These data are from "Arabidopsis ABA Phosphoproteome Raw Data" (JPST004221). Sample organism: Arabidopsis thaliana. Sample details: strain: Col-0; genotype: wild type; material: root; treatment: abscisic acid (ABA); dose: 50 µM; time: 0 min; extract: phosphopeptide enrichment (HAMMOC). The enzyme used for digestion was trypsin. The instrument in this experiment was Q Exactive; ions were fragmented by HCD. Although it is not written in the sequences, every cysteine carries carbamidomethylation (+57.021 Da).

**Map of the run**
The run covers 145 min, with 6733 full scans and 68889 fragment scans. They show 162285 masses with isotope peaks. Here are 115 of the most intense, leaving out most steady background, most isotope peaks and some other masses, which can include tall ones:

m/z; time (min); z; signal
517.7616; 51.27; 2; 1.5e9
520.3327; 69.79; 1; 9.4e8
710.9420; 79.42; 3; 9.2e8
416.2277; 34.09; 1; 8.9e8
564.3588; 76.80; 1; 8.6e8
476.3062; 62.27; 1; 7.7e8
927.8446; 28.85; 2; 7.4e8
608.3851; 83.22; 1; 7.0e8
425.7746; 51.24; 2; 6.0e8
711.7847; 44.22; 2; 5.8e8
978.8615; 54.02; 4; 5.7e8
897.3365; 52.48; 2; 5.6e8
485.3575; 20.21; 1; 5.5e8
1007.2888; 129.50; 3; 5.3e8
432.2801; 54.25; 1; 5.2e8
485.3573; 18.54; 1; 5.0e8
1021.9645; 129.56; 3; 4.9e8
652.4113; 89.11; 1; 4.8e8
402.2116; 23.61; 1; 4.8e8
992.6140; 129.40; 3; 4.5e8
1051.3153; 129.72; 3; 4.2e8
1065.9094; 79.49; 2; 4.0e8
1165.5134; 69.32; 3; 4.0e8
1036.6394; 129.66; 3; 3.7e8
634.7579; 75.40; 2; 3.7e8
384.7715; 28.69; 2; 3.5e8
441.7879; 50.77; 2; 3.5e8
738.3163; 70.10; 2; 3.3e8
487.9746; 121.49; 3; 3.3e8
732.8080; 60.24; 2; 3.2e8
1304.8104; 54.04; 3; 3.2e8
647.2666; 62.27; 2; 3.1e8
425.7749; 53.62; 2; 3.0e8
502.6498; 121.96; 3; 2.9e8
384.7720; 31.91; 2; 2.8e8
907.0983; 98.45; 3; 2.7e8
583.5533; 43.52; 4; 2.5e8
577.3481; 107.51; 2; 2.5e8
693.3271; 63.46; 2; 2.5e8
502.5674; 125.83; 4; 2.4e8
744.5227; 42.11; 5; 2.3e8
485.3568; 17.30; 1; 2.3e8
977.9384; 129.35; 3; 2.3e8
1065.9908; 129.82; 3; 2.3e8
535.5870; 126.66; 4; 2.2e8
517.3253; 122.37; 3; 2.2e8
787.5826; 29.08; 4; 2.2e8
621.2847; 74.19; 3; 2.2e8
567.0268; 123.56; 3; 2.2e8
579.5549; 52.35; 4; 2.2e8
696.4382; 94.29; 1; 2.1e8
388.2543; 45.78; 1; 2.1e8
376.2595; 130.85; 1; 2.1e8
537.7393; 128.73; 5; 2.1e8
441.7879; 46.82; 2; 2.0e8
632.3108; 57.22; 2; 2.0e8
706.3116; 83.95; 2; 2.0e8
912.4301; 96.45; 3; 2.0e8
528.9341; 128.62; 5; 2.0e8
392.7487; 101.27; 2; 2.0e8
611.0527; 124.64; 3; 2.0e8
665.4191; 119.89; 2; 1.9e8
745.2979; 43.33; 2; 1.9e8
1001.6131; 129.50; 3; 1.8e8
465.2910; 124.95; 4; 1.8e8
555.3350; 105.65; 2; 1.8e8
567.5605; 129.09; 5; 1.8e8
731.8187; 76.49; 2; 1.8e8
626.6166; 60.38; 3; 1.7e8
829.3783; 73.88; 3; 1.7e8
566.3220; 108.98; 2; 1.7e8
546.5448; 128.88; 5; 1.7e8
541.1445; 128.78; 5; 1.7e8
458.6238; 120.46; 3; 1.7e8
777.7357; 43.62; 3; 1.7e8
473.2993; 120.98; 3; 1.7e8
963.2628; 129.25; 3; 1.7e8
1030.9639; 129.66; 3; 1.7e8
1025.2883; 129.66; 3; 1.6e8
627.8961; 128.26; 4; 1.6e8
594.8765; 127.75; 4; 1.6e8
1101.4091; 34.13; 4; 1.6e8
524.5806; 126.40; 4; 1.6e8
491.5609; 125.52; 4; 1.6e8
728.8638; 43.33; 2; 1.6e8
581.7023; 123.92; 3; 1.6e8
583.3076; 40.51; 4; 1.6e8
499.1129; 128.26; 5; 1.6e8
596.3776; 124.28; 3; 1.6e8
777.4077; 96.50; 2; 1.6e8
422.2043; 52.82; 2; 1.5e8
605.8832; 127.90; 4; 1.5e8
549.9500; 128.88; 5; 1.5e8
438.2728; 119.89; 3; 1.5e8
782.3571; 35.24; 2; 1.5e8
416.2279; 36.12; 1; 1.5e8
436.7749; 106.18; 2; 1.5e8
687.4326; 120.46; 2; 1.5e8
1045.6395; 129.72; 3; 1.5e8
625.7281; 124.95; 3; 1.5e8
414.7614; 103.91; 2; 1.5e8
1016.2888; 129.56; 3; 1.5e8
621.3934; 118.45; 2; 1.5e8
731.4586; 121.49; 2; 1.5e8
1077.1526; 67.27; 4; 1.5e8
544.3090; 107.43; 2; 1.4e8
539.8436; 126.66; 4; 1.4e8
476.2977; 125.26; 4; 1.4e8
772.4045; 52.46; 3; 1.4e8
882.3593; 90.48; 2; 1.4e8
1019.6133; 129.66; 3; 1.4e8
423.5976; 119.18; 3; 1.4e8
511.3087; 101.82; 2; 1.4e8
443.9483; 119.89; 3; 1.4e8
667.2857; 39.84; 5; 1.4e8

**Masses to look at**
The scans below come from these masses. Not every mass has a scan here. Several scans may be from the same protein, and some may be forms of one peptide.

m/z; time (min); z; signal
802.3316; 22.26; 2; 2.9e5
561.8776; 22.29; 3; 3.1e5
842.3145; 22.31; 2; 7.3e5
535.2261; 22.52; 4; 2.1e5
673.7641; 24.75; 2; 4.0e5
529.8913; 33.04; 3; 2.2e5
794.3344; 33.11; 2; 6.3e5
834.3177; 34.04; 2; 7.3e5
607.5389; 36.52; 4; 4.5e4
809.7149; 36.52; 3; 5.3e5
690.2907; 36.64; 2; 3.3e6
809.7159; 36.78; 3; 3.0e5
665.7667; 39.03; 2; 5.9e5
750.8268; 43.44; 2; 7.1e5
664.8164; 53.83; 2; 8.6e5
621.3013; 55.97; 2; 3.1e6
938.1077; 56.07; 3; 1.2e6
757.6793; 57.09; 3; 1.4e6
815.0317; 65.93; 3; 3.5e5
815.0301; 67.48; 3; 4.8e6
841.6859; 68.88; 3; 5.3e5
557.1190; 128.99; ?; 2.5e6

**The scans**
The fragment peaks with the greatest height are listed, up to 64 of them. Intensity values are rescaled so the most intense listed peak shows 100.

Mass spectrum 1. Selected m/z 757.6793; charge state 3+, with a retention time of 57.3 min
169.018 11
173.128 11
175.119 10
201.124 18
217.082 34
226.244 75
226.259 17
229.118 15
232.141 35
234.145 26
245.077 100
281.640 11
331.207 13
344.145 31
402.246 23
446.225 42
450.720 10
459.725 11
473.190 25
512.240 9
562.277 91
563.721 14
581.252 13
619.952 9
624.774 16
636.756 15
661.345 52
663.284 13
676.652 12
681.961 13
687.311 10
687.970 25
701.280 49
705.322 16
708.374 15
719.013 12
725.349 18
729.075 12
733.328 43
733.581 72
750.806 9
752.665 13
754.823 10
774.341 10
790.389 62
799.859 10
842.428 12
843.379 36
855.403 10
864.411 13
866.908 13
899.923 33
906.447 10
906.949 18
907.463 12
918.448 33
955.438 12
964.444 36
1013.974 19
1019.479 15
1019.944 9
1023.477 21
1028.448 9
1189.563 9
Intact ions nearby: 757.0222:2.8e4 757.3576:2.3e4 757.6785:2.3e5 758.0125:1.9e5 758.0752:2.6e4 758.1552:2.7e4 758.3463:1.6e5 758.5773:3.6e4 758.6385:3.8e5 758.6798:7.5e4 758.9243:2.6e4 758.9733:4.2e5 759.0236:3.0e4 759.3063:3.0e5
Leading candidate: DEVEISATHHEPVIS[Phospho]TPDSK
Match confidence: about even
Other contenders: DEVEISATHHEPVIST[Phospho]PDSK (about even)
Protein: Protein IQ-DOMAIN 32 (IQD32, Q9FXI5)
Assigned peaks for the first candidate:
217.08: a2
234.15: y2
245.08: b2
344.15: b3
446.23: y4
473.19: b4
512.24: y9(2+)
624.77: b11(2+)
799.86: y14(2+)
843.38: y15(2+)
864.41: b16-H3PO4(2+)
899.92: y16(2+)
955.44: y17-H2O(2+)
964.44: y17(2+)
1013.97: y18(2+)
1023.48: y9

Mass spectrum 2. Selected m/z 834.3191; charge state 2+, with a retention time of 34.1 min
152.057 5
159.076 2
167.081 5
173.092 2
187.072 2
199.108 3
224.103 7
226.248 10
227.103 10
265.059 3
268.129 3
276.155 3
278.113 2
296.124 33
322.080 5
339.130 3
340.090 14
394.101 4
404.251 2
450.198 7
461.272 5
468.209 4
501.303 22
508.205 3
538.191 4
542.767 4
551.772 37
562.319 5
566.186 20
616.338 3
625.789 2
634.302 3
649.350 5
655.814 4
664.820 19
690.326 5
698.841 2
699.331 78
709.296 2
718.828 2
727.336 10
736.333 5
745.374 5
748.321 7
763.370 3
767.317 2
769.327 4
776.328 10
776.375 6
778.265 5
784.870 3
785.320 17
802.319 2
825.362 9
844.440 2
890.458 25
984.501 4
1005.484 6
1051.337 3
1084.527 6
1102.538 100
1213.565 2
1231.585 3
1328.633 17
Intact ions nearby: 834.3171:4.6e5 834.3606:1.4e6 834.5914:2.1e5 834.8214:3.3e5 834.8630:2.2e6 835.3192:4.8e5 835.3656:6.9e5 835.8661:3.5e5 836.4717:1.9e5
Leading candidate: DAT[Phospho]S[Phospho]MGTVEDPKEK
Match confidence: about even
Other contenders: DATS[Phospho]MGT[Phospho]VEDPKEK (less likely); DAT[Phospho]SMGT[Phospho]VEDPKEK (less likely)
Protein: Protein IQ-DOMAIN 32 (IQD32, Q9FXI5)
Assigned peaks for the first candidate:
159.08: a2
187.07: b2
276.16: y2
340.09: a3
404.25: y3
501.30: y4
745.37: y6
844.44: y7
984.50: y9-H2O

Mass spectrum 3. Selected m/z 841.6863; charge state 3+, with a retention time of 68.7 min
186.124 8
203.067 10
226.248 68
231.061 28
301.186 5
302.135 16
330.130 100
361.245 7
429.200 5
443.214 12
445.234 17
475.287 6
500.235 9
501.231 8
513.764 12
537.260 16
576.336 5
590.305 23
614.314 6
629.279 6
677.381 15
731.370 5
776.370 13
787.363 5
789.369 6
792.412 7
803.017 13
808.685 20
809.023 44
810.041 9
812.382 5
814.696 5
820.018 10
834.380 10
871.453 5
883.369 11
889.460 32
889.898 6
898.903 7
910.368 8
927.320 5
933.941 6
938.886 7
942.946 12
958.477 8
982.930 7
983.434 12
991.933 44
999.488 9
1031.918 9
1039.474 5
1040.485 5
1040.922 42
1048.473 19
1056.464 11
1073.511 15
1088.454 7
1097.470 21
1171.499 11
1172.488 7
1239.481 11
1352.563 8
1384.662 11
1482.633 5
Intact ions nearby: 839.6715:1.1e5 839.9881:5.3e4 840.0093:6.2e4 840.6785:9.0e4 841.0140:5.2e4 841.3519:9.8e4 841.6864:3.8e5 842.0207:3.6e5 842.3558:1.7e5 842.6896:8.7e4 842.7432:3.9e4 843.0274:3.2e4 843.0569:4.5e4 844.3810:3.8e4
Leading candidate: DDVLGEEGKT[Phospho]DIDS[Phospho]PDTTNTIK
Match confidence: almost certain
Protein: Protein IQ-DOMAIN 32 (IQD32, Q9FXI5)
Assigned peaks:
186.12: internal GK
203.07: a2
231.06: b2
302.14: a3
330.13: b3
361.25: y3
429.20: internal LGEE
443.21: b4
445.23: y8(2+)
475.29: y4
500.24: b5
537.26: y10-H3PO4(2+)
576.34: y5
629.28: b6
677.38: y6
792.41: y7
809.02: prec-H3PO4(3+)
834.38: y15-H3PO4(2+)
871.45: y8-H2O
883.37: y15(2+)
889.46: y8
898.90: y16-H3PO4(2+)
938.89: y16-H2O(2+)
958.48: y9-H3PO4
991.93: y18-H3PO4(2+)
1031.92: y18-H2O(2+)
1040.92: y18(2+)
1048.47: y19-H3PO4(2+)
1056.46: y9
1073.51: y10-H3PO4
1088.45: y19-H2O(2+)
1097.47: y19(2+)
1171.50: y10
1239.48: b11
1352.56: b12
1482.63: y13-H3PO4

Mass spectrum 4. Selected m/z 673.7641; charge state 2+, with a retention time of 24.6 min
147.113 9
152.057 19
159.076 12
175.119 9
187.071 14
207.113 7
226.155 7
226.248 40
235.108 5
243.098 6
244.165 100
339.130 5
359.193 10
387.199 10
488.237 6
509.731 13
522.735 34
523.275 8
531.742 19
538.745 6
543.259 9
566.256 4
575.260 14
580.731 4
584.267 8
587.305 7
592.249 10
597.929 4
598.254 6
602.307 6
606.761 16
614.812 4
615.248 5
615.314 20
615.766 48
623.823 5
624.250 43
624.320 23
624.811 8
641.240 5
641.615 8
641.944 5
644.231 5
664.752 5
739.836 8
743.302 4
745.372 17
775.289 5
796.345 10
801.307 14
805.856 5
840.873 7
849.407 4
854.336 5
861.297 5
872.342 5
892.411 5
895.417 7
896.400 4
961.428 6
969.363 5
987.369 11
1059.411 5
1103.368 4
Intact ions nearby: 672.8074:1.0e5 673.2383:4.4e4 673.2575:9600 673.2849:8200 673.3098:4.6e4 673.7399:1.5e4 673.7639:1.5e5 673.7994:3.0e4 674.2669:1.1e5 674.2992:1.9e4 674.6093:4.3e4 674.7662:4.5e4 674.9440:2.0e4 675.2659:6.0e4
Leading candidate: DATS[Phospho]M[Oxidation]GTVEDPK
Match confidence: highly likely
Protein: Protein IQ-DOMAIN 32 (IQD32, Q9FXI5)
Assigned peaks:
147.11: y1
159.08: a2
187.07: b2
226.16: y2-H2O
244.17: y2
359.19: y3
488.24: y4
531.74: y10-H3PO4(2+)
580.73: y10(2+)
587.31: y5
664.75: prec-H2O(2+)
745.37: y7
892.41: y8
961.43: y9-H3PO4
1059.41: y9
1103.37: b10

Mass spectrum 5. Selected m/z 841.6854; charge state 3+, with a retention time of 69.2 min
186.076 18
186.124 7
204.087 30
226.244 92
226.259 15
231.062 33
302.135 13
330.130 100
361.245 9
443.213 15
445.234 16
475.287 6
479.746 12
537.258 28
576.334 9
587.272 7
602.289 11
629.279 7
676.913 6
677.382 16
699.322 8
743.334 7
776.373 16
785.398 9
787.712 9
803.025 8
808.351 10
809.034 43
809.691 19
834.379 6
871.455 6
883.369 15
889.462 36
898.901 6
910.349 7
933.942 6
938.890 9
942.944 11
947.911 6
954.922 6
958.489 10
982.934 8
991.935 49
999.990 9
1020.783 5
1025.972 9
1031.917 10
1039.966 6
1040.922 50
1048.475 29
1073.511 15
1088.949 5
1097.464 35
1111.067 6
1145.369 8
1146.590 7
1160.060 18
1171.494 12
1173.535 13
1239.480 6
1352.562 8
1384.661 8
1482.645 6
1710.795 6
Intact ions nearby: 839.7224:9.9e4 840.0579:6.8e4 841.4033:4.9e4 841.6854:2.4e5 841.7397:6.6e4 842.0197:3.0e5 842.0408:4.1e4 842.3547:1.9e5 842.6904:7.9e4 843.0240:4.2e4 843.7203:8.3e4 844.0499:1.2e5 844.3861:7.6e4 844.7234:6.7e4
The same precursor as scan 3 and at about the same time. Recurring here: scan 3's y5, y6, y8, y8(2+), y10, y15(2+), y18(2+) and y19(2+).
Leading candidate: DDVLGEEGKT[Phospho]DIDS[Phospho]PDTTNTIK
Match confidence: almost certain
Protein: Protein IQ-DOMAIN 32 (IQD32, Q9FXI5)
Assigned peaks:
186.12: internal GK
231.06: b2
302.14: a3
330.13: b3
361.25: y3
443.21: b4
445.23: y8(2+)
475.29: y4
479.75: y9-H3PO4(2+)
537.26: y10-H3PO4(2+)
576.33: y5
629.28: b6
677.38: y6
809.03: prec-H3PO4(3+)
834.38: y15-H3PO4(2+)
871.46: y8-H2O
883.37: y15(2+)
889.46: y8
898.90: y16-H3PO4(2+)
938.89: y16-H2O(2+)
958.49: y9-H3PO4
991.94: y18-H3PO4(2+)
1031.92: y18-H2O(2+)
1040.92: y18(2+)
1048.48: y19-H3PO4(2+)
1073.51: y10-H3PO4
1088.95: y19-NH3(2+)
1097.46: y19(2+)
1171.49: y10
1239.48: b11
1352.56: b12
1482.65: y13-H3PO4

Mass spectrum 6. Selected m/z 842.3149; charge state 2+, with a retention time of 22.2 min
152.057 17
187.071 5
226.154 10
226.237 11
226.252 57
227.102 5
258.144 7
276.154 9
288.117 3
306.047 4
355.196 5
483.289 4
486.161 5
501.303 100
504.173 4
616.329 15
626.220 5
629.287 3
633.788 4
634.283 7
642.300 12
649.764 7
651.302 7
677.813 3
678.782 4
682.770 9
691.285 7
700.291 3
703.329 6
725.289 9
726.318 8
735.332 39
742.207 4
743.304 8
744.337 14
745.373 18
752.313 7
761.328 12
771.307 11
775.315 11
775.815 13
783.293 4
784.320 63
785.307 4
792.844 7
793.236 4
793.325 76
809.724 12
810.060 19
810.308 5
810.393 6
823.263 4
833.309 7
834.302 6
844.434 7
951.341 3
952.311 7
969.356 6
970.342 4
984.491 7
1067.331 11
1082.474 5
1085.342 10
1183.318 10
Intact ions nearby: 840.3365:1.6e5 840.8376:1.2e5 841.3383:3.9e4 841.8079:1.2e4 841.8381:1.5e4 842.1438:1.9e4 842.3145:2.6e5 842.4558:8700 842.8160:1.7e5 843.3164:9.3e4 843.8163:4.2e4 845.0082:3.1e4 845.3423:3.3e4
Leading candidate: DATS[Phospho]M[Oxidation]GT[Phospho]VEDPKEK
Match confidence: almost certain
Protein: Protein IQ-DOMAIN 32 (IQD32, Q9FXI5)
Assigned peaks:
187.07: b2
258.14: y2-H2O
276.15: y2
288.12: b3
355.20: internal PKE
483.29: y4-H2O
501.30: y4
504.17: b5-H3PO4
616.33: y5
649.76: y11-H3PO4(2+)
700.29: y12-H3PO4(2+)
742.21: b7-H3PO4
745.37: y6
793.33: prec-H3PO4(2+)
810.31: prec-CH4SO(2+)
833.31: prec-H2O(2+)
844.43: y7
984.49: y9-H3PO4
1082.47: y9
1085.34: b10-H3PO4
1183.32: b10

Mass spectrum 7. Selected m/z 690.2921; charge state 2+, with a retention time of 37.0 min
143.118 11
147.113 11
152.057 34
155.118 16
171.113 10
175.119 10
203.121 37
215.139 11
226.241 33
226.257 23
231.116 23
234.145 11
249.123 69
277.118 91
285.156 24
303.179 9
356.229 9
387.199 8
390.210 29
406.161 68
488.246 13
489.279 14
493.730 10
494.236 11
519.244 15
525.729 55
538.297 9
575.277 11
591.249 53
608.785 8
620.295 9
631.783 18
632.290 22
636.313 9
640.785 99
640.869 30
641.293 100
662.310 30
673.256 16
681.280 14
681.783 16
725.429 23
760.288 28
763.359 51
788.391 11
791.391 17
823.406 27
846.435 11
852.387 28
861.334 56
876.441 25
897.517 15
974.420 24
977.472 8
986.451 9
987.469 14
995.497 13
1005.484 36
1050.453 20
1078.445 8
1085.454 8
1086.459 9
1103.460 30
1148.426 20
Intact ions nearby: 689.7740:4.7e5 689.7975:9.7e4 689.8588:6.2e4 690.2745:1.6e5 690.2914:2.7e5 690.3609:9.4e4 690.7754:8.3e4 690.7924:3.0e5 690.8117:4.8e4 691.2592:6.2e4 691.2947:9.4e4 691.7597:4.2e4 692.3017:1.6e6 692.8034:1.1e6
Leading candidate: FEELTSSTGS[Phospho]NK
Match confidence: highly likely
Other contenders: FEELTSST[Phospho]GSNK (less likely)
Protein: Protein IQ-DOMAIN 32 (IQD32, Q9FXI5)
Assigned peaks for the first candidate:
147.11: y1
215.14: internal LT
249.12: a2
277.12: b2
387.20: y4-H3PO4
406.16: b3
488.25: y5-H3PO4
519.24: b4
575.28: y6-H3PO4
620.30: b5
662.31: y7-H3PO4
673.26: y6
681.28: prec-H2O(2+)
681.78: prec-NH3(2+)
760.29: y7
763.36: y8-H3PO4
861.33: y8
876.44: y9-H3PO4
974.42: y9
1005.48: y10-H3PO4
1085.45: y10-H2O
1086.46: y10-H2O+i
1103.46: y10

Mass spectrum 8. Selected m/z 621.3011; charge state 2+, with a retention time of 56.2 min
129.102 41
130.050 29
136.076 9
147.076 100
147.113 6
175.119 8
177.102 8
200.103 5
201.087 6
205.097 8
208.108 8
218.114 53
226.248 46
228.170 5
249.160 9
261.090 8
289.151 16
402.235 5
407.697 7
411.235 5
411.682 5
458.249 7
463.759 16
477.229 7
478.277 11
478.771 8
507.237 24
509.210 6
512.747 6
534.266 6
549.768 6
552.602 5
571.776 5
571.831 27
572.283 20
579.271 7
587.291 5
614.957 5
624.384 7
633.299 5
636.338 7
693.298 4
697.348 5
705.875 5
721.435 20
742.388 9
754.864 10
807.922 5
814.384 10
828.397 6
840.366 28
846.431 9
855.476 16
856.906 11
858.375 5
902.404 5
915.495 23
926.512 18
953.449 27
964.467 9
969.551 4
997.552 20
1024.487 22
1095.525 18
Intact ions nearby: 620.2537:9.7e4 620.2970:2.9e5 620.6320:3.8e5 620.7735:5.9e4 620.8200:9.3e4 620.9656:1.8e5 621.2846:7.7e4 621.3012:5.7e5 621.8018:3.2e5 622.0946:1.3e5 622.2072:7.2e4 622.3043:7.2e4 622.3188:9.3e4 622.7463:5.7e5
Leading candidate: KVS[Phospho]NPSFIAAQ
Match confidence: almost certain
Protein: Protein IQ-DOMAIN 32 (IQD32, Q9FXI5)
Assigned peaks:
130.05: y1-NH3
147.08: y1
200.10: y2-H2O
201.09: y2-NH3
218.11: y2
228.17: b2
289.15: y3
402.24: y4
411.24: b4-H3PO4
411.68: b7-H2O(2+)
463.76: b9-H3PO4(2+)
477.23: b8(2+)
509.21: b4
512.75: b9(2+)
636.34: y6
693.30: b6
742.39: b7-H3PO4
840.37: b7
855.48: b8-H3PO4
926.51: b9-H3PO4
953.45: b8
997.55: b10-H3PO4
1024.49: b9
1095.53: b10

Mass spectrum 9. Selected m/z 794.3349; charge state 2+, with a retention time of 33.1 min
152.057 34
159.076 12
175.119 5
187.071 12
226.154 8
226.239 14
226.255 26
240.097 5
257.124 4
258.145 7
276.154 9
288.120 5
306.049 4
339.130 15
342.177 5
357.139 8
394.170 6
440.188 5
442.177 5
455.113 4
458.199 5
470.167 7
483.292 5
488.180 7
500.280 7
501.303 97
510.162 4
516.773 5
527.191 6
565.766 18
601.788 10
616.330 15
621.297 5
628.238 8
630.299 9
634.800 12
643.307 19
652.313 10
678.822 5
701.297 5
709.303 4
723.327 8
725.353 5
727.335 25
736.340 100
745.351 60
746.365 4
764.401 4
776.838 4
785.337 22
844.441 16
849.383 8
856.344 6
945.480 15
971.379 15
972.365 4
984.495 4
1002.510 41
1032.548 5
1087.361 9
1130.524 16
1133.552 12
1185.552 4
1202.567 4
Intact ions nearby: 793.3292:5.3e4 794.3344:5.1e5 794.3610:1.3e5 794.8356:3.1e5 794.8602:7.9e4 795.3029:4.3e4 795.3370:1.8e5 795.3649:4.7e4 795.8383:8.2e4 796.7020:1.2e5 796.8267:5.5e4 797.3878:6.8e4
Against scan 6, this peptide measures about 95.96 Da lighter. Shared peaks include that scan's b2, b3, y2, y4, y5 and y7. Moved by the same mass: scan 6's b10 to 1087.36.
Leading candidate: DATS[Phospho]MGTVEDPKEK
Match confidence: almost certain
Protein: Protein IQ-DOMAIN 32 (IQD32, Q9FXI5)
Assigned peaks:
159.08: a2
187.07: b2
226.15: internal PK
258.15: y2-H2O
276.15: y2
288.12: b3
357.14: b4-H3PO4
455.11: b4
483.29: y4-H2O
488.18: b5-H3PO4
501.30: y4
601.79: y11-H3PO4(2+)
616.33: y5
652.31: y12-H3PO4(2+)
701.30: y12(2+)
745.35: prec-H3PO4(2+)
785.34: prec-H2O(2+)
844.44: y7
945.48: y8
984.50: y9-H2O
1002.51: y9
1087.36: b10
1133.55: y10
1202.57: y11-H3PO4

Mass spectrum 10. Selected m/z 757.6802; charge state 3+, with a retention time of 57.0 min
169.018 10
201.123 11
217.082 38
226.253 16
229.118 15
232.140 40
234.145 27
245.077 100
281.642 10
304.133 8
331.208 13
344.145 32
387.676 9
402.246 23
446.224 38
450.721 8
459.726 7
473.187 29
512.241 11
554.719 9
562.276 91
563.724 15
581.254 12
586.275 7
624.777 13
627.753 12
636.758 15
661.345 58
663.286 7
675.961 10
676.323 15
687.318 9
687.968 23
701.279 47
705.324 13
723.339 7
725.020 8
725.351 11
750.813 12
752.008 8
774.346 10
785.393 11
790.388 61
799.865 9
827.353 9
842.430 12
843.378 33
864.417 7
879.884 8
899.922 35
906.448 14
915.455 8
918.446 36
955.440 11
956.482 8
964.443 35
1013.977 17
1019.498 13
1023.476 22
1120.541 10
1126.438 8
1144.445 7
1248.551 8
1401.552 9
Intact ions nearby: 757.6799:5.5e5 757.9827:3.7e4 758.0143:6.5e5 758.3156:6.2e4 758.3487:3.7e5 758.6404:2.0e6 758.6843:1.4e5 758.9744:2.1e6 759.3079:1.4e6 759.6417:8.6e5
Leading candidate: DEVEISATHHEPVIST[Phospho]PDSK
Match confidence: about even
Other contenders: DEVEISATHHEPVIS[Phospho]TPDSK (about even)
Protein: Protein IQ-DOMAIN 32 (IQD32, Q9FXI5)
Assigned peaks for the first candidate:
201.12: internal IS
217.08: a2
229.12: internal EV
234.15: y2
245.08: b2
344.15: b3
446.22: y4
473.19: b4
512.24: y9(2+)
586.28: b5
624.78: b11(2+)
676.32: y18(3+)
725.02: prec-H3PO4(3+)
725.35: prec-H3PO4(3+)+i
752.01: prec-NH3(3+)
799.87: y14(2+)
827.35: y7
843.38: y15(2+)
864.42: b16-H3PO4(2+)
899.92: y16(2+)
915.46: y17-H3PO4(2+)
955.44: y17-H2O(2+)
964.44: y17(2+)
1013.98: y18(2+)
1023.48: y9
1248.55: b11

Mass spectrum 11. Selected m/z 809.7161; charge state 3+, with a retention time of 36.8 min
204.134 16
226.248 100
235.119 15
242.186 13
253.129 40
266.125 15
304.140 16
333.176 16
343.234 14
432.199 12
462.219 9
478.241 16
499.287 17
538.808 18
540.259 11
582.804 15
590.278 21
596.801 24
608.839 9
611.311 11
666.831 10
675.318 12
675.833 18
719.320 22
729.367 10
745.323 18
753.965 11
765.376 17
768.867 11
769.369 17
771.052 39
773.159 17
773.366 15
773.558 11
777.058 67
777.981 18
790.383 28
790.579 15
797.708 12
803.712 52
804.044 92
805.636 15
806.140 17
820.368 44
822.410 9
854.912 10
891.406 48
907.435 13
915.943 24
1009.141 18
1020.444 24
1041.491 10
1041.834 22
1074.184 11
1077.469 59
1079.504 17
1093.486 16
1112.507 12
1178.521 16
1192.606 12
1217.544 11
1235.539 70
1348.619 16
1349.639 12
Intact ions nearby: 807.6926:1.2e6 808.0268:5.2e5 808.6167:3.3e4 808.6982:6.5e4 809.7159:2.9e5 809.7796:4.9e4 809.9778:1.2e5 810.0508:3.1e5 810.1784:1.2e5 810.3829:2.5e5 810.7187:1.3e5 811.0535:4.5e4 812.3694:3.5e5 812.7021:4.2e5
Leading candidate: KITSS[Phospho]PKQEIGTGEATEQEEGK
Match confidence: more likely than not
Other contenders: KITS[Phospho]SPKQEIGTGEATEQEEGK (less likely)
Protein: Protein IQ-DOMAIN 32 (IQD32, Q9FXI5)
Assigned peaks for the first candidate:
204.13: y2
242.19: b2
333.18: y3
343.23: b3
462.22: y4
499.29: b5-H3PO4
540.26: b9(2+)
590.28: y5
596.80: b10(2+)
666.83: b12-H2O(2+)
675.83: b12(2+)
719.32: y6
768.87: b14(2+)
769.37: b14(2+)+i
777.06: prec-H3PO4(3+)
803.71: prec-H2O(3+)
804.04: prec-NH3(3+)
820.37: y7
822.41: b7
854.91: b16(2+)
891.41: y8
915.94: y17(2+)
1020.44: y9
1077.47: y10
1079.50: b9
1093.49: y20(2+)
1112.51: b20(2+)
1178.52: y11
1192.61: b10
1235.54: y12
1348.62: y13

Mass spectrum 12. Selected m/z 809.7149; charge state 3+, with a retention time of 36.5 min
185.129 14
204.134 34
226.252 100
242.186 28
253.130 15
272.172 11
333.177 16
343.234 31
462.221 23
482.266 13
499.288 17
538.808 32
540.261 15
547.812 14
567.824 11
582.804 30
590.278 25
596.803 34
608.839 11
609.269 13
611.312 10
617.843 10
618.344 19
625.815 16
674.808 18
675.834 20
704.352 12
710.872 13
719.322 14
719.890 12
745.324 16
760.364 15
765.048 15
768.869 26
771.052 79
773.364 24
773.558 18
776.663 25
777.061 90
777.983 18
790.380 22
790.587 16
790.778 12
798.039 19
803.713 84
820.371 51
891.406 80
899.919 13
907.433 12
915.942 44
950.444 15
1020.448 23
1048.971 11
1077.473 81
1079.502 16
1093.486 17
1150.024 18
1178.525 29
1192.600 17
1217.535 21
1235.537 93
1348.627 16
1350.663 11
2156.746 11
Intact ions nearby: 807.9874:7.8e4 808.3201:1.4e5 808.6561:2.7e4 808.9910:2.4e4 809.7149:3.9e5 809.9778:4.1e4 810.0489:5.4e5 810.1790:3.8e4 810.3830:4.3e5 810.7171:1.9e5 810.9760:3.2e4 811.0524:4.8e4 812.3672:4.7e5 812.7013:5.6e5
Leading candidate: KITSS[Phospho]PKQEIGTGEATEQEEGK
Match confidence: highly likely
Other contenders: KITS[Phospho]SPKQEIGTGEATEQEEGK (less likely)
Protein: Protein IQ-DOMAIN 32 (IQD32, Q9FXI5)
Assigned peaks for the first candidate:
204.13: y2
242.19: b2
333.18: y3
343.23: b3
462.22: y4
499.29: b5-H3PO4
540.26: b9(2+)
547.81: b10-H3PO4(2+)
590.28: y5
596.80: b10(2+)
609.27: y12-H2O(2+)
674.81: y13(2+)
675.83: b12(2+)
704.35: b13(2+)
719.32: y6
719.89: b14-H3PO4(2+)
760.36: b14-NH3(2+)
768.87: b14(2+)
777.06: prec-H3PO4(3+)
803.71: prec-H2O(3+)
820.37: y7
891.41: y8
907.43: y17-NH3(2+)
915.94: y17(2+)
950.44: y18-H3PO4(2+)
1020.45: y9
1077.47: y10
1079.50: b9
1093.49: y20(2+)
1150.02: y21(2+)
1178.53: y11
1192.60: b10
1217.54: y12-H2O
1235.54: y12
1348.63: y13
1350.66: b12

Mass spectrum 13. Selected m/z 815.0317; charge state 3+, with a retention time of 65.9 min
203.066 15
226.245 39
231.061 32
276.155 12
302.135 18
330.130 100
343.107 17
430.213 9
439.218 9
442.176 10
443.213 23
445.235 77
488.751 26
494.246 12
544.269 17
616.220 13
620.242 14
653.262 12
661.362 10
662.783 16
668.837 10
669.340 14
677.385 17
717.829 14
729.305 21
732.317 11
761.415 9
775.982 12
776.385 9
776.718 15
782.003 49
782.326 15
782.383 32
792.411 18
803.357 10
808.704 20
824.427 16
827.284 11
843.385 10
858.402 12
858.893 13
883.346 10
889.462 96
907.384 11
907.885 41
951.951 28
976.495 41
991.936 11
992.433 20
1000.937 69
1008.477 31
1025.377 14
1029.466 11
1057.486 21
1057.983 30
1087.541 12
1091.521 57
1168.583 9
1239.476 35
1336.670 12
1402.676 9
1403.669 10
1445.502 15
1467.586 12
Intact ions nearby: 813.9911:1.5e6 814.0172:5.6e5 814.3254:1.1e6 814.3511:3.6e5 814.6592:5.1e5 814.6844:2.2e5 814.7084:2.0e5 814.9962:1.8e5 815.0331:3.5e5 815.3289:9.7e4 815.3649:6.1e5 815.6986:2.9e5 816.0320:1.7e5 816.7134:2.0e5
Relative to scan 5, the neutral mass is about 79.96 Da lighter. The peaks in common include that scan's b2, b3, b4, b11, y6, y8 and y8(2+). Moved by the same mass, divided by the ion's charge: that scan's y10 to 1091.52, y15(2+) to 843.39, y18(2+) to 1000.94, y19(2+) to 1057.49.
Leading candidate: DDVLGEEGKT[Phospho]DIDSPDTTNTIK
Match confidence: almost certain
Protein: Protein IQ-DOMAIN 32 (IQD32, Q9FXI5)
Assigned peaks:
203.07: a2
231.06: b2
302.14: a3
330.13: b3
443.21: b4
445.24: y8(2+)
488.75: y9(2+)
620.24: b11(2+)
677.39: y6
792.41: y7
843.39: y15(2+)
889.46: y8
951.95: y18-H3PO4(2+)
976.50: y9
991.94: y18-H2O(2+)
992.43: y18-NH3(2+)
1000.94: y18(2+)
1057.49: y19(2+)
1057.98: y19(2+)+i
1091.52: y10
1239.48: b11
1402.68: y13-H3PO4
1403.67: y13-H3PO4+i
1467.59: b13

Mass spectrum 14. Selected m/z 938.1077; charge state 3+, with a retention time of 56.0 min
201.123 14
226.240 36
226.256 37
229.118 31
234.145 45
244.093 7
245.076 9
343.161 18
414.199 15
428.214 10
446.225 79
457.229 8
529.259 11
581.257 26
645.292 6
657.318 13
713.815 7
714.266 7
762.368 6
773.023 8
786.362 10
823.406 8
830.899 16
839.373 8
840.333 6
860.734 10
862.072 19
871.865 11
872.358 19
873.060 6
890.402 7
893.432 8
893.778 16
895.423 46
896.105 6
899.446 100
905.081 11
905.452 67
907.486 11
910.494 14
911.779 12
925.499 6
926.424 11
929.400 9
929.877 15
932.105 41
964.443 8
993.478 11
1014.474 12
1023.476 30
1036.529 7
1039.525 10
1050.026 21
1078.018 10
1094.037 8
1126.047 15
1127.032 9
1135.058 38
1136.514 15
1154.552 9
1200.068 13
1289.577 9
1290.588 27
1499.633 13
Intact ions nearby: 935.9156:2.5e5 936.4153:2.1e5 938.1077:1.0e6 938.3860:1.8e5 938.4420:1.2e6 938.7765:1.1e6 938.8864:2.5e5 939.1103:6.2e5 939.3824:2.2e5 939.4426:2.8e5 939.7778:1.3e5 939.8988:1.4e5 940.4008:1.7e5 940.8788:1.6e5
Leading candidate: VENAKDEVEISATHHEPVIST[Phospho]PDSK
Match confidence: highly likely
Other contenders: VENAKDEVEISATHHEPVIS[Phospho]TPDSK (less likely)
Protein: Protein IQ-DOMAIN 32 (IQD32, Q9FXI5)
Assigned peaks for the first candidate:
201.12: a2
229.12: b2
234.15: y2
244.09: internal EN
245.08: internal DE
343.16: b3
414.20: b4
428.21: y4-H2O
446.23: y4
529.26: y5-H3PO4
645.29: y11(2+)
657.32: b6
713.82: y12(2+)
714.27: y6
762.37: b14(2+)
786.36: b7
830.90: b15(2+)
862.07: y23(3+)
895.42: b16(2+)
905.08: y24(3+)
905.45: prec-H3PO4(3+)
925.50: y9-H3PO4
926.42: y8
932.11: prec-H2O(3+)
964.44: y17(2+)
993.48: b18(2+)
1014.47: b9
1023.48: y9
1050.03: b19(2+)
1135.06: b21-H3PO4(2+)
1200.07: y21(2+)
1289.58: y11

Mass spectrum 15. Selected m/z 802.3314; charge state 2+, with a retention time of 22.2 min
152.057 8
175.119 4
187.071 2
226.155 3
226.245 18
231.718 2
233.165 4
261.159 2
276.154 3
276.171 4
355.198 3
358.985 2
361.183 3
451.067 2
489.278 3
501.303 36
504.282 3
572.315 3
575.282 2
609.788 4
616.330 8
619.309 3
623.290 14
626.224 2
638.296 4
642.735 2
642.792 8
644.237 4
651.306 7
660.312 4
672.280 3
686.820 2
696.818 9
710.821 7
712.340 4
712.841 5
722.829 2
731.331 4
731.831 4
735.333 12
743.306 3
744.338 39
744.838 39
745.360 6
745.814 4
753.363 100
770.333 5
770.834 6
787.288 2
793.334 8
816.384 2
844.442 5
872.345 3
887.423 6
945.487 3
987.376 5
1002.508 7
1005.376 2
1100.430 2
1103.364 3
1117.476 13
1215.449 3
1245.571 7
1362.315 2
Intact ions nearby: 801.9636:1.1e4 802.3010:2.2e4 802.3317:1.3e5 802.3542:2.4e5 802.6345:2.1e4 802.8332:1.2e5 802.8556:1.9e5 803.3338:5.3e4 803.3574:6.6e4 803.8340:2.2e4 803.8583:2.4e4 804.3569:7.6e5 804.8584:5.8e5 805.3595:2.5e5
Relative to scan 6, this peptide measures about 79.97 Da lighter. Shared peaks include scan 6's b2, y2, y4, y5 and y7. Shifted by that mass: scan 6's b10 to 1103.36, y9 to 1002.51.
Leading candidate: DATS[Phospho]M[Oxidation]GTVEDPKEK
Match confidence: highly likely
Protein: Protein IQ-DOMAIN 32 (IQD32, Q9FXI5)
Assigned peaks:
187.07: b2
276.15: y2
501.30: y4
575.28: y10(2+)
609.79: y11-H3PO4(2+)
616.33: y5
660.31: y12-H3PO4(2+)
770.33: prec-CH4SO(2+)
770.83: prec-CH4SO(2+)+i
793.33: prec-H2O(2+)
844.44: y7
945.49: y8
1002.51: y9
1005.38: b10-H3PO4
1103.36: b10

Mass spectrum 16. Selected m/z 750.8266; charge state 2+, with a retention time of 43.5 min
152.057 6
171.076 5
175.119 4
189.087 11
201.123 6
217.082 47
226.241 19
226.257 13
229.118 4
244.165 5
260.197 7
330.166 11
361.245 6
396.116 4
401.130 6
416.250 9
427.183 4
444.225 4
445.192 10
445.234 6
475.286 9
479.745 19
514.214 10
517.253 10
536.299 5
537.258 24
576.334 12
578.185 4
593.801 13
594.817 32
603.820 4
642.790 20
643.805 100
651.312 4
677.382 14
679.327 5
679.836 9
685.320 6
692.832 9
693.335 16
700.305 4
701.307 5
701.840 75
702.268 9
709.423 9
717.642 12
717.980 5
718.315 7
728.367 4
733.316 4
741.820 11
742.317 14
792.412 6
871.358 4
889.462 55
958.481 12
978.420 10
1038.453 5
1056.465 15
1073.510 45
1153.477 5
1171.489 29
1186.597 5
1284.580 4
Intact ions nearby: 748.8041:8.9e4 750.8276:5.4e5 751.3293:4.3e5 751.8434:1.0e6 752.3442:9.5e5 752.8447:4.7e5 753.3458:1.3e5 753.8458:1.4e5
Relative to scan 13, this peptide measures about 942.43 Da lighter. Shared peaks include that scan's y6, y7, y8 and y8(2+).
Leading candidate: TDIDS[Phospho]PDTTNTIK
Match confidence: almost certain
Protein: Protein IQ-DOMAIN 32 (IQD32, Q9FXI5)
Assigned peaks:
189.09: a2
201.12: internal DI-CO
217.08: b2
229.12: internal DI
260.20: y2
330.17: b3
361.25: y3
396.12: internal IDS[Phospho]
427.18: b4-H2O
445.19: b4
445.23: y8(2+)
475.29: y4
479.75: y9-H3PO4(2+)
514.21: b5-H3PO4
537.26: y10-H3PO4(2+)
576.33: y5
593.80: y11-H3PO4(2+)
642.79: y11(2+)
651.31: y12-H3PO4(2+)
677.38: y6
700.31: y12(2+)
701.84: prec-H3PO4(2+)
741.82: prec-H2O(2+)
742.32: prec-NH3(2+)
792.41: y7
889.46: y8
958.48: y9-H3PO4
1038.45: y9-H2O
1056.47: y9
1073.51: y10-H3PO4
1153.48: y10-H2O
1171.49: y10
1186.60: y11-H3PO4
1284.58: y11

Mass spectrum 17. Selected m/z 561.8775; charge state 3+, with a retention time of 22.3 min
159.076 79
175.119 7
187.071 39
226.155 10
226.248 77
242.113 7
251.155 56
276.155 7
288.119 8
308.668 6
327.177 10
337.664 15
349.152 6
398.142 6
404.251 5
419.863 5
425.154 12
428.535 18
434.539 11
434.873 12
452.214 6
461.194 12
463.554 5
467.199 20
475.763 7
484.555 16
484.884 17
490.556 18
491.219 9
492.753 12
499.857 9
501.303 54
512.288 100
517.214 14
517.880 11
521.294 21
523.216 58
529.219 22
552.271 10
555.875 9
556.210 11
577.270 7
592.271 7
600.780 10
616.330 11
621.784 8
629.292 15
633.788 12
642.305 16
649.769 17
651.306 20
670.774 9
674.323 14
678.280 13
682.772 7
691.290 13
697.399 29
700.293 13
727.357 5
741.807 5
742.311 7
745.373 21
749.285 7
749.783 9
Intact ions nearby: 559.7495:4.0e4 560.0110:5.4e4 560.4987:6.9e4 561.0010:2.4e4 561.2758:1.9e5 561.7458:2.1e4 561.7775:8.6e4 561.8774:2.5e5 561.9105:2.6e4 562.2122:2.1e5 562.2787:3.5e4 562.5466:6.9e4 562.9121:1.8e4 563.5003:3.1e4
The same neutral mass as scan 6, in a different charge state and at about the same time. The peaks in common include scan 6's b2, b3, y2, y4, y5 and y6.
Leading candidate: DATS[Phospho]M[Oxidation]GT[Phospho]VEDPKEK
Match confidence: almost certain
Protein: Protein IQ-DOMAIN 32 (IQD32, Q9FXI5)
Assigned peaks:
159.08: a2
187.07: b2
251.16: y4(2+)
276.16: y2
288.12: b3
308.67: y5(2+)
404.25: y3
492.75: y9-H3PO4(2+)
499.86: y12(3+)
501.30: y4
529.22: prec-H3PO4(3+)
555.88: prec-H2O(3+)
556.21: prec-H2O(3+)+i
616.33: y5
649.77: y11-H3PO4(2+)
700.29: y12-H3PO4(2+)
727.36: y6-H2O
745.37: y6
749.29: y12(2+)
749.78: y12(2+)+i

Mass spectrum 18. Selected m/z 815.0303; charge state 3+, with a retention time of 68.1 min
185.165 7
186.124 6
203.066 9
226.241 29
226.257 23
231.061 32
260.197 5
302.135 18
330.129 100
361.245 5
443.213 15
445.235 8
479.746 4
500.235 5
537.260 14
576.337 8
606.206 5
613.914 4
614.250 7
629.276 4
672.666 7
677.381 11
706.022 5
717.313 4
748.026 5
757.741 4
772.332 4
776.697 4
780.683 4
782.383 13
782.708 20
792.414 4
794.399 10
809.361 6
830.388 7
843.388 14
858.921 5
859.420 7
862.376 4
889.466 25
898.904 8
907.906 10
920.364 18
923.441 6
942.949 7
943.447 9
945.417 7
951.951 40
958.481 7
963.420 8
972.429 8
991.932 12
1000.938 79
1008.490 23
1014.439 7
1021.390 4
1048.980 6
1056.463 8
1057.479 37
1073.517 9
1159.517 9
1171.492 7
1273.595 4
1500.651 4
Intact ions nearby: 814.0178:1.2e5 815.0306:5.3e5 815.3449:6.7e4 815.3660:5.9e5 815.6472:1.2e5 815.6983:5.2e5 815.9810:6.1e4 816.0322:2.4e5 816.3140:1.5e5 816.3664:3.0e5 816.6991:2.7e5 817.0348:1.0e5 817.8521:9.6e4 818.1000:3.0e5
The same precursor as scan 13, but 2 min later. A modification may sit on another residue here, which would move the fragments between the two sites. The peaks in common include scan 13's b4, y6, y7, y8, y8(2+), y15(2+), y18(2+) and y19(2+).
Leading candidate: DDVLGEEGKTDIDS[Phospho]PDTTNTIK
Match confidence: almost certain
Protein: Protein IQ-DOMAIN 32 (IQD32, Q9FXI5)
Assigned peaks:
186.12: internal GK
203.07: a2
231.06: b2
260.20: y2
302.14: a3
330.13: b3
361.25: y3
443.21: b4
445.24: y8(2+)
479.75: y9-H3PO4(2+)
500.24: b5
537.26: y10-H3PO4(2+)
576.34: y5
629.28: b6
677.38: y6
792.41: y7
794.40: y15-H3PO4(2+)
809.36: prec-NH3(3+)
843.39: y15(2+)
858.92: y16-H3PO4(2+)
859.42: y16-H3PO4(2+)+i
889.47: y8
898.90: y16-H2O(2+)
907.91: y16(2+)
923.44: y17-H3PO4(2+)
943.45: b9
951.95: y18-H3PO4(2+)
958.48: y9-H3PO4
963.42: y17-H2O(2+)
972.43: y17(2+)
991.93: y18-H2O(2+)
1000.94: y18(2+)
1008.49: y19-H3PO4(2+)
1048.98: y19-NH3(2+)
1056.46: y9
1057.48: y19(2+)
1073.52: y10-H3PO4
1159.52: b11
1171.49: y10
1500.65: y13

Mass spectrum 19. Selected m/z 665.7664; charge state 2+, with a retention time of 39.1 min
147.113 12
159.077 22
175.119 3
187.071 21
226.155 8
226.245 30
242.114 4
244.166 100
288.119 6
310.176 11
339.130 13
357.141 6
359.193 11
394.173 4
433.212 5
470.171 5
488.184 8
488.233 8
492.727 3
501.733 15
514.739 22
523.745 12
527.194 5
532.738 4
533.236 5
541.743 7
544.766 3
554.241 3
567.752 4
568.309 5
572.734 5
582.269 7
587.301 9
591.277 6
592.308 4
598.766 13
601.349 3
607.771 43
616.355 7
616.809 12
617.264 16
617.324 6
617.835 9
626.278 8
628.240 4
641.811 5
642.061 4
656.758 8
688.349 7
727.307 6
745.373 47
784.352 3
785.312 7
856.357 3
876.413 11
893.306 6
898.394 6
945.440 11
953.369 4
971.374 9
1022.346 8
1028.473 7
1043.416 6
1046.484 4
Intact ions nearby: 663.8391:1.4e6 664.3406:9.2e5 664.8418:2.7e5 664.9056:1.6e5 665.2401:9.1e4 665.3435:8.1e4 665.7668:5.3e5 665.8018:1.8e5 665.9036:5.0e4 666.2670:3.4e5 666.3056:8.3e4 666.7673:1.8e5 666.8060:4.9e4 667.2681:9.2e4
Relative to scan 4, the neutral mass is about 16.00 Da lighter. Recurring here: scan 4's b2, y1, y2, y3, y4, y5 and y7. Moved by the same mass, divided by the ion's charge: that scan's y8 to 876.41, y9 to 1043.42, y10(2+) to 572.73.
Leading candidate: DATS[Phospho]MGTVEDPK
Match confidence: almost certain
Protein: Protein IQ-DOMAIN 32 (IQD32, Q9FXI5)
Assigned peaks:
147.11: y1
159.08: a2
187.07: b2
226.16: y2-H2O
244.17: y2
288.12: b3
357.14: b4-H3PO4
359.19: y3
488.18: b5-H3PO4
488.23: y4
523.75: y10-H3PO4(2+)
572.73: y10(2+)
587.30: y5
656.76: prec-H2O(2+)
688.35: y6
745.37: y7
876.41: y8
945.44: y9-H3PO4
1043.42: y9
1046.48: y10-H3PO4

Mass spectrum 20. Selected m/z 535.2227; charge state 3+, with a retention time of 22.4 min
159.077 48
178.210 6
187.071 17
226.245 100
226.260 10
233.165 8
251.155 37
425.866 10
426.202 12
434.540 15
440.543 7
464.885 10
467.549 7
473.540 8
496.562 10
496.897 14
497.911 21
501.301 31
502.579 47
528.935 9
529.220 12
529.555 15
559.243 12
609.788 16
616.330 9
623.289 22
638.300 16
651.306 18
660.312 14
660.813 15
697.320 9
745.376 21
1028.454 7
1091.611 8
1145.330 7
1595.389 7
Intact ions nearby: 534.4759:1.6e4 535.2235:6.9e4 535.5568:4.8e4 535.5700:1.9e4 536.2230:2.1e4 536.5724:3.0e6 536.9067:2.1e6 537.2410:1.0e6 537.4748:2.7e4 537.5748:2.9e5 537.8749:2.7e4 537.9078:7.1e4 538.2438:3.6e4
Same neutral mass as scan 15, at another charge and at about the same time. The peaks in common include scan 15's b2, y4 and y5.
Leading candidate: DATS[Phospho]M[Oxidation]GTVEDPKEK
Match confidence: about even
Other contenders: DATSM[Oxidation]GT[Phospho]VEDPKEK (less likely)
Protein: Protein IQ-DOMAIN 32 (IQD32, Q9FXI5)
Assigned peaks for the first candidate:
159.08: a2
187.07: b2
251.16: y4(2+)
501.30: y4
529.22: prec-H2O(3+)
529.56: prec-H2O(3+)+i
609.79: y11-H3PO4(2+)
616.33: y5
660.31: y12-H3PO4(2+)
660.81: y12-H3PO4(2+)+i
745.38: y6

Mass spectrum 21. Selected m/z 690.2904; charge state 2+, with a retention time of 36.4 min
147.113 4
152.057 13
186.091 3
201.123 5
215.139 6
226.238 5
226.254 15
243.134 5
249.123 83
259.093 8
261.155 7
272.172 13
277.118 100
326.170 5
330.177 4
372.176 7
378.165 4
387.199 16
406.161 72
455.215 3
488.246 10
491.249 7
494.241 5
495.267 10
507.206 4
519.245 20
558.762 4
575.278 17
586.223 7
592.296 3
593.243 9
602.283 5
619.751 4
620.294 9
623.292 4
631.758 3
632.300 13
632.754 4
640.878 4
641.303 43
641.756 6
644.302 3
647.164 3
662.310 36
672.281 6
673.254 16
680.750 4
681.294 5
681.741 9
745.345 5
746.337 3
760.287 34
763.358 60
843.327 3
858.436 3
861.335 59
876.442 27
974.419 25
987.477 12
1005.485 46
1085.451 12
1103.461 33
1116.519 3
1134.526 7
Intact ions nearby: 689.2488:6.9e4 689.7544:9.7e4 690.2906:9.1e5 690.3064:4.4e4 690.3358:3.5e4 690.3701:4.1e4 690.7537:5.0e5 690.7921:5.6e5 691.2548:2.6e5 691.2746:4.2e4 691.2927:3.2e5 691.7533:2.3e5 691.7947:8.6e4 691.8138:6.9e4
Same precursor as scan 7. The peaks in common include that scan's b4, b5, y1, y6, y7, y8, y9 and y10.
Leading candidate: FEELTSSTGS[Phospho]NK
Match confidence: almost certain
Protein: Protein IQ-DOMAIN 32 (IQD32, Q9FXI5)
Assigned peaks:
147.11: y1
215.14: internal LT
243.13: internal EL
249.12: a2
259.09: internal EE
261.16: y2
277.12: b2
330.18: y3-H3PO4
372.18: internal EEL
378.17: a3
387.20: y4-H3PO4
406.16: b3
488.25: y5-H3PO4
491.25: a4
519.25: b4
575.28: y6-H3PO4
586.22: y5
592.30: a5
602.28: b5-H2O
620.29: b5
641.30: prec-H3PO4(2+)
662.31: y7-H3PO4
673.25: y6
760.29: y7
763.36: y8-H3PO4
843.33: y8-H2O
861.34: y8
876.44: y9-H3PO4
974.42: y9
1005.49: y10-H3PO4
1085.45: y10-H2O
1103.46: y10
1134.53: y11-H3PO4

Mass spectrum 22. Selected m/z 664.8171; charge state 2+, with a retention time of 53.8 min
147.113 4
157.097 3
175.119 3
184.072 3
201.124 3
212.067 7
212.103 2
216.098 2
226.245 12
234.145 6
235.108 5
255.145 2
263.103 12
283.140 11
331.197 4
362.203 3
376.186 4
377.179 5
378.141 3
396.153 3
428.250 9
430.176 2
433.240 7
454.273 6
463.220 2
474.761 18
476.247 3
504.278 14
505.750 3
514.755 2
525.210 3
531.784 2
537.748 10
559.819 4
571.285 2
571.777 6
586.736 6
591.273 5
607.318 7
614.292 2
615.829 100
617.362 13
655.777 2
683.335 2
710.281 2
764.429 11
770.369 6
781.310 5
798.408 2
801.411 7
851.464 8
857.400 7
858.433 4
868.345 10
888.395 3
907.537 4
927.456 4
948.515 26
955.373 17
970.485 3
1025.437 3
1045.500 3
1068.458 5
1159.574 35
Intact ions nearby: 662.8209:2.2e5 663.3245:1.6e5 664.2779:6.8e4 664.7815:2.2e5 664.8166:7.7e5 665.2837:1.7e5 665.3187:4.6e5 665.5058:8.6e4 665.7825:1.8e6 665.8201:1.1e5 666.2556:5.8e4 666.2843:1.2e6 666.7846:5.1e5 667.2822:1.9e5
Leading candidate: VS[Phospho]NPSFIAAQSK
Match confidence: almost certain
Protein: Protein IQ-DOMAIN 32 (IQD32, Q9FXI5)
Assigned peaks:
147.11: y1
212.10: internal NP
216.10: internal QS
234.15: y2
235.11: internal SF
283.14: b3-H3PO4
362.20: y3
433.24: y4
474.76: y9(2+)
504.28: y5
531.78: y10(2+)
614.29: b6-H3PO4
615.83: prec-H3PO4(2+)
617.36: y6
764.43: y7
798.41: b8-H3PO4
851.46: y8
948.52: y9

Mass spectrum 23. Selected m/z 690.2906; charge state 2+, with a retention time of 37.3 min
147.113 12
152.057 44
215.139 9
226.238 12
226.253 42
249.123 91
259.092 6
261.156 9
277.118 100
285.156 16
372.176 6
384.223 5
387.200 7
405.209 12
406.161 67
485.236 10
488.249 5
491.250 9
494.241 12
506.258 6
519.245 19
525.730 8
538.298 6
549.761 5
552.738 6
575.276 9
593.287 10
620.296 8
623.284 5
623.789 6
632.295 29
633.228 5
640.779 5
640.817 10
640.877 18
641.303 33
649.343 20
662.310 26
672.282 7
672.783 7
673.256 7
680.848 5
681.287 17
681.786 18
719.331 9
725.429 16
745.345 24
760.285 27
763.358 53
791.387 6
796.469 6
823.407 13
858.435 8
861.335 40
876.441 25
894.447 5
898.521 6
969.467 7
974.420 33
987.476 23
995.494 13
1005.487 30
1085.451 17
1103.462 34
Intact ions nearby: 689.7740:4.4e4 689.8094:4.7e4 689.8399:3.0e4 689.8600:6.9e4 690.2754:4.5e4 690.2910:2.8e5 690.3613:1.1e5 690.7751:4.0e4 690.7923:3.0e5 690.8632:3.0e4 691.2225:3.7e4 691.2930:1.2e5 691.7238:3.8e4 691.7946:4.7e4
Same precursor as scan 21. A modification may sit on another residue here, which would move the fragments between the two sites. Recurring here: that scan's b5, y1, y2, y6, y7, y8, y9 and y10.
Leading candidate: FEELTSS[Phospho]TGSNK
Match confidence: more likely than not
Other contenders: FEELTS[Phospho]STGSNK (less likely); FEELTSST[Phospho]GSNK (less likely); FEELTSSTGS[Phospho]NK (less likely)
Protein: Protein IQ-DOMAIN 32 (IQD32, Q9FXI5)
Assigned peaks for the first candidate:
147.11: y1
215.14: internal LT
249.12: a2
259.09: internal EE
261.16: y2
277.12: b2
372.18: internal EEL
387.20: y4-H2O
405.21: y4
406.16: b3
488.25: y5-H2O
491.25: a4
506.26: y5
519.25: b4
575.28: y6-H3PO4
620.30: b5
641.30: prec-H3PO4(2+)
662.31: y7-H3PO4
673.26: y6
681.29: prec-H2O(2+)
681.79: prec-H2O(2+)+i
760.29: y7
763.36: y8-H3PO4
861.34: y8
876.44: y9-H3PO4
974.42: y9
1005.49: y10-H3PO4
1085.45: y10-H2O
1103.46: y10

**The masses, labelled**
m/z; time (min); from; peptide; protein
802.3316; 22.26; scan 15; DATS[Phospho]M[Oxidation]GTVEDPKEK; IQD32
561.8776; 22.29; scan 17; DATS[Phospho]M[Oxidation]GT[Phospho]VEDPKEK; IQD32
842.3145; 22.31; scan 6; DATS[Phospho]M[Oxidation]GT[Phospho]VEDPKEK; IQD32
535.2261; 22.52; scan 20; DATS[Phospho]M[Oxidation]GTVEDPKEK (site uncertain); IQD32
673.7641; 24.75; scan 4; DATS[Phospho]M[Oxidation]GTVEDPK; IQD32
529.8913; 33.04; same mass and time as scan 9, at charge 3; DATS[Phospho]MGTVEDPKEK; IQD32
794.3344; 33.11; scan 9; DATS[Phospho]MGTVEDPKEK; IQD32
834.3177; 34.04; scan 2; DAT[Phospho]S[Phospho]MGTVEDPKEK (site uncertain); IQD32
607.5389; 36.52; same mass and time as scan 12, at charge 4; KITSS[Phospho]PKQEIGTGEATEQEEGK (site uncertain); IQD32
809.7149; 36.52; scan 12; KITSS[Phospho]PKQEIGTGEATEQEEGK (site uncertain); IQD32
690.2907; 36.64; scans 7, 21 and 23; FEELTSSTGS[Phospho]NK; IQD32
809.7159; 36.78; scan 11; KITSS[Phospho]PKQEIGTGEATEQEEGK (site uncertain); IQD32
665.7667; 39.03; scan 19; DATS[Phospho]MGTVEDPK; IQD32
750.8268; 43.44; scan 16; TDIDS[Phospho]PDTTNTIK; IQD32
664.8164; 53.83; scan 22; VS[Phospho]NPSFIAAQSK; IQD32
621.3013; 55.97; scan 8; KVS[Phospho]NPSFIAAQ; IQD32
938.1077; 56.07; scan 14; VENAKDEVEISATHHEPVIST[Phospho]PDSK (site uncertain); IQD32
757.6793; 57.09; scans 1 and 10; DEVEISATHHEPVIST[Phospho]PDSK (site uncertain); IQD32
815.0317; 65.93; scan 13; DDVLGEEGKT[Phospho]DIDSPDTTNTIK; IQD32
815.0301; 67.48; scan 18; DDVLGEEGKTDIDS[Phospho]PDTTNTIK; IQD32
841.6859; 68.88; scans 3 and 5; DDVLGEEGKT[Phospho]DIDS[Phospho]PDTTNTIK; IQD32
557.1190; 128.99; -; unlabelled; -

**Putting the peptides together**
- Scans 1, 2, 3, 4, 5, 6, 7, 8, 9, 10, 11, 12, 13, 14, 15, 16, 17, 18, 19, 20, 21, 22 and 23: 10 peptides of Protein IQ-DOMAIN 32 (IQD32, Q9FXI5). These scans cover residues 457-481, 489-510, 577-615 and 676-697 of its 794 residues.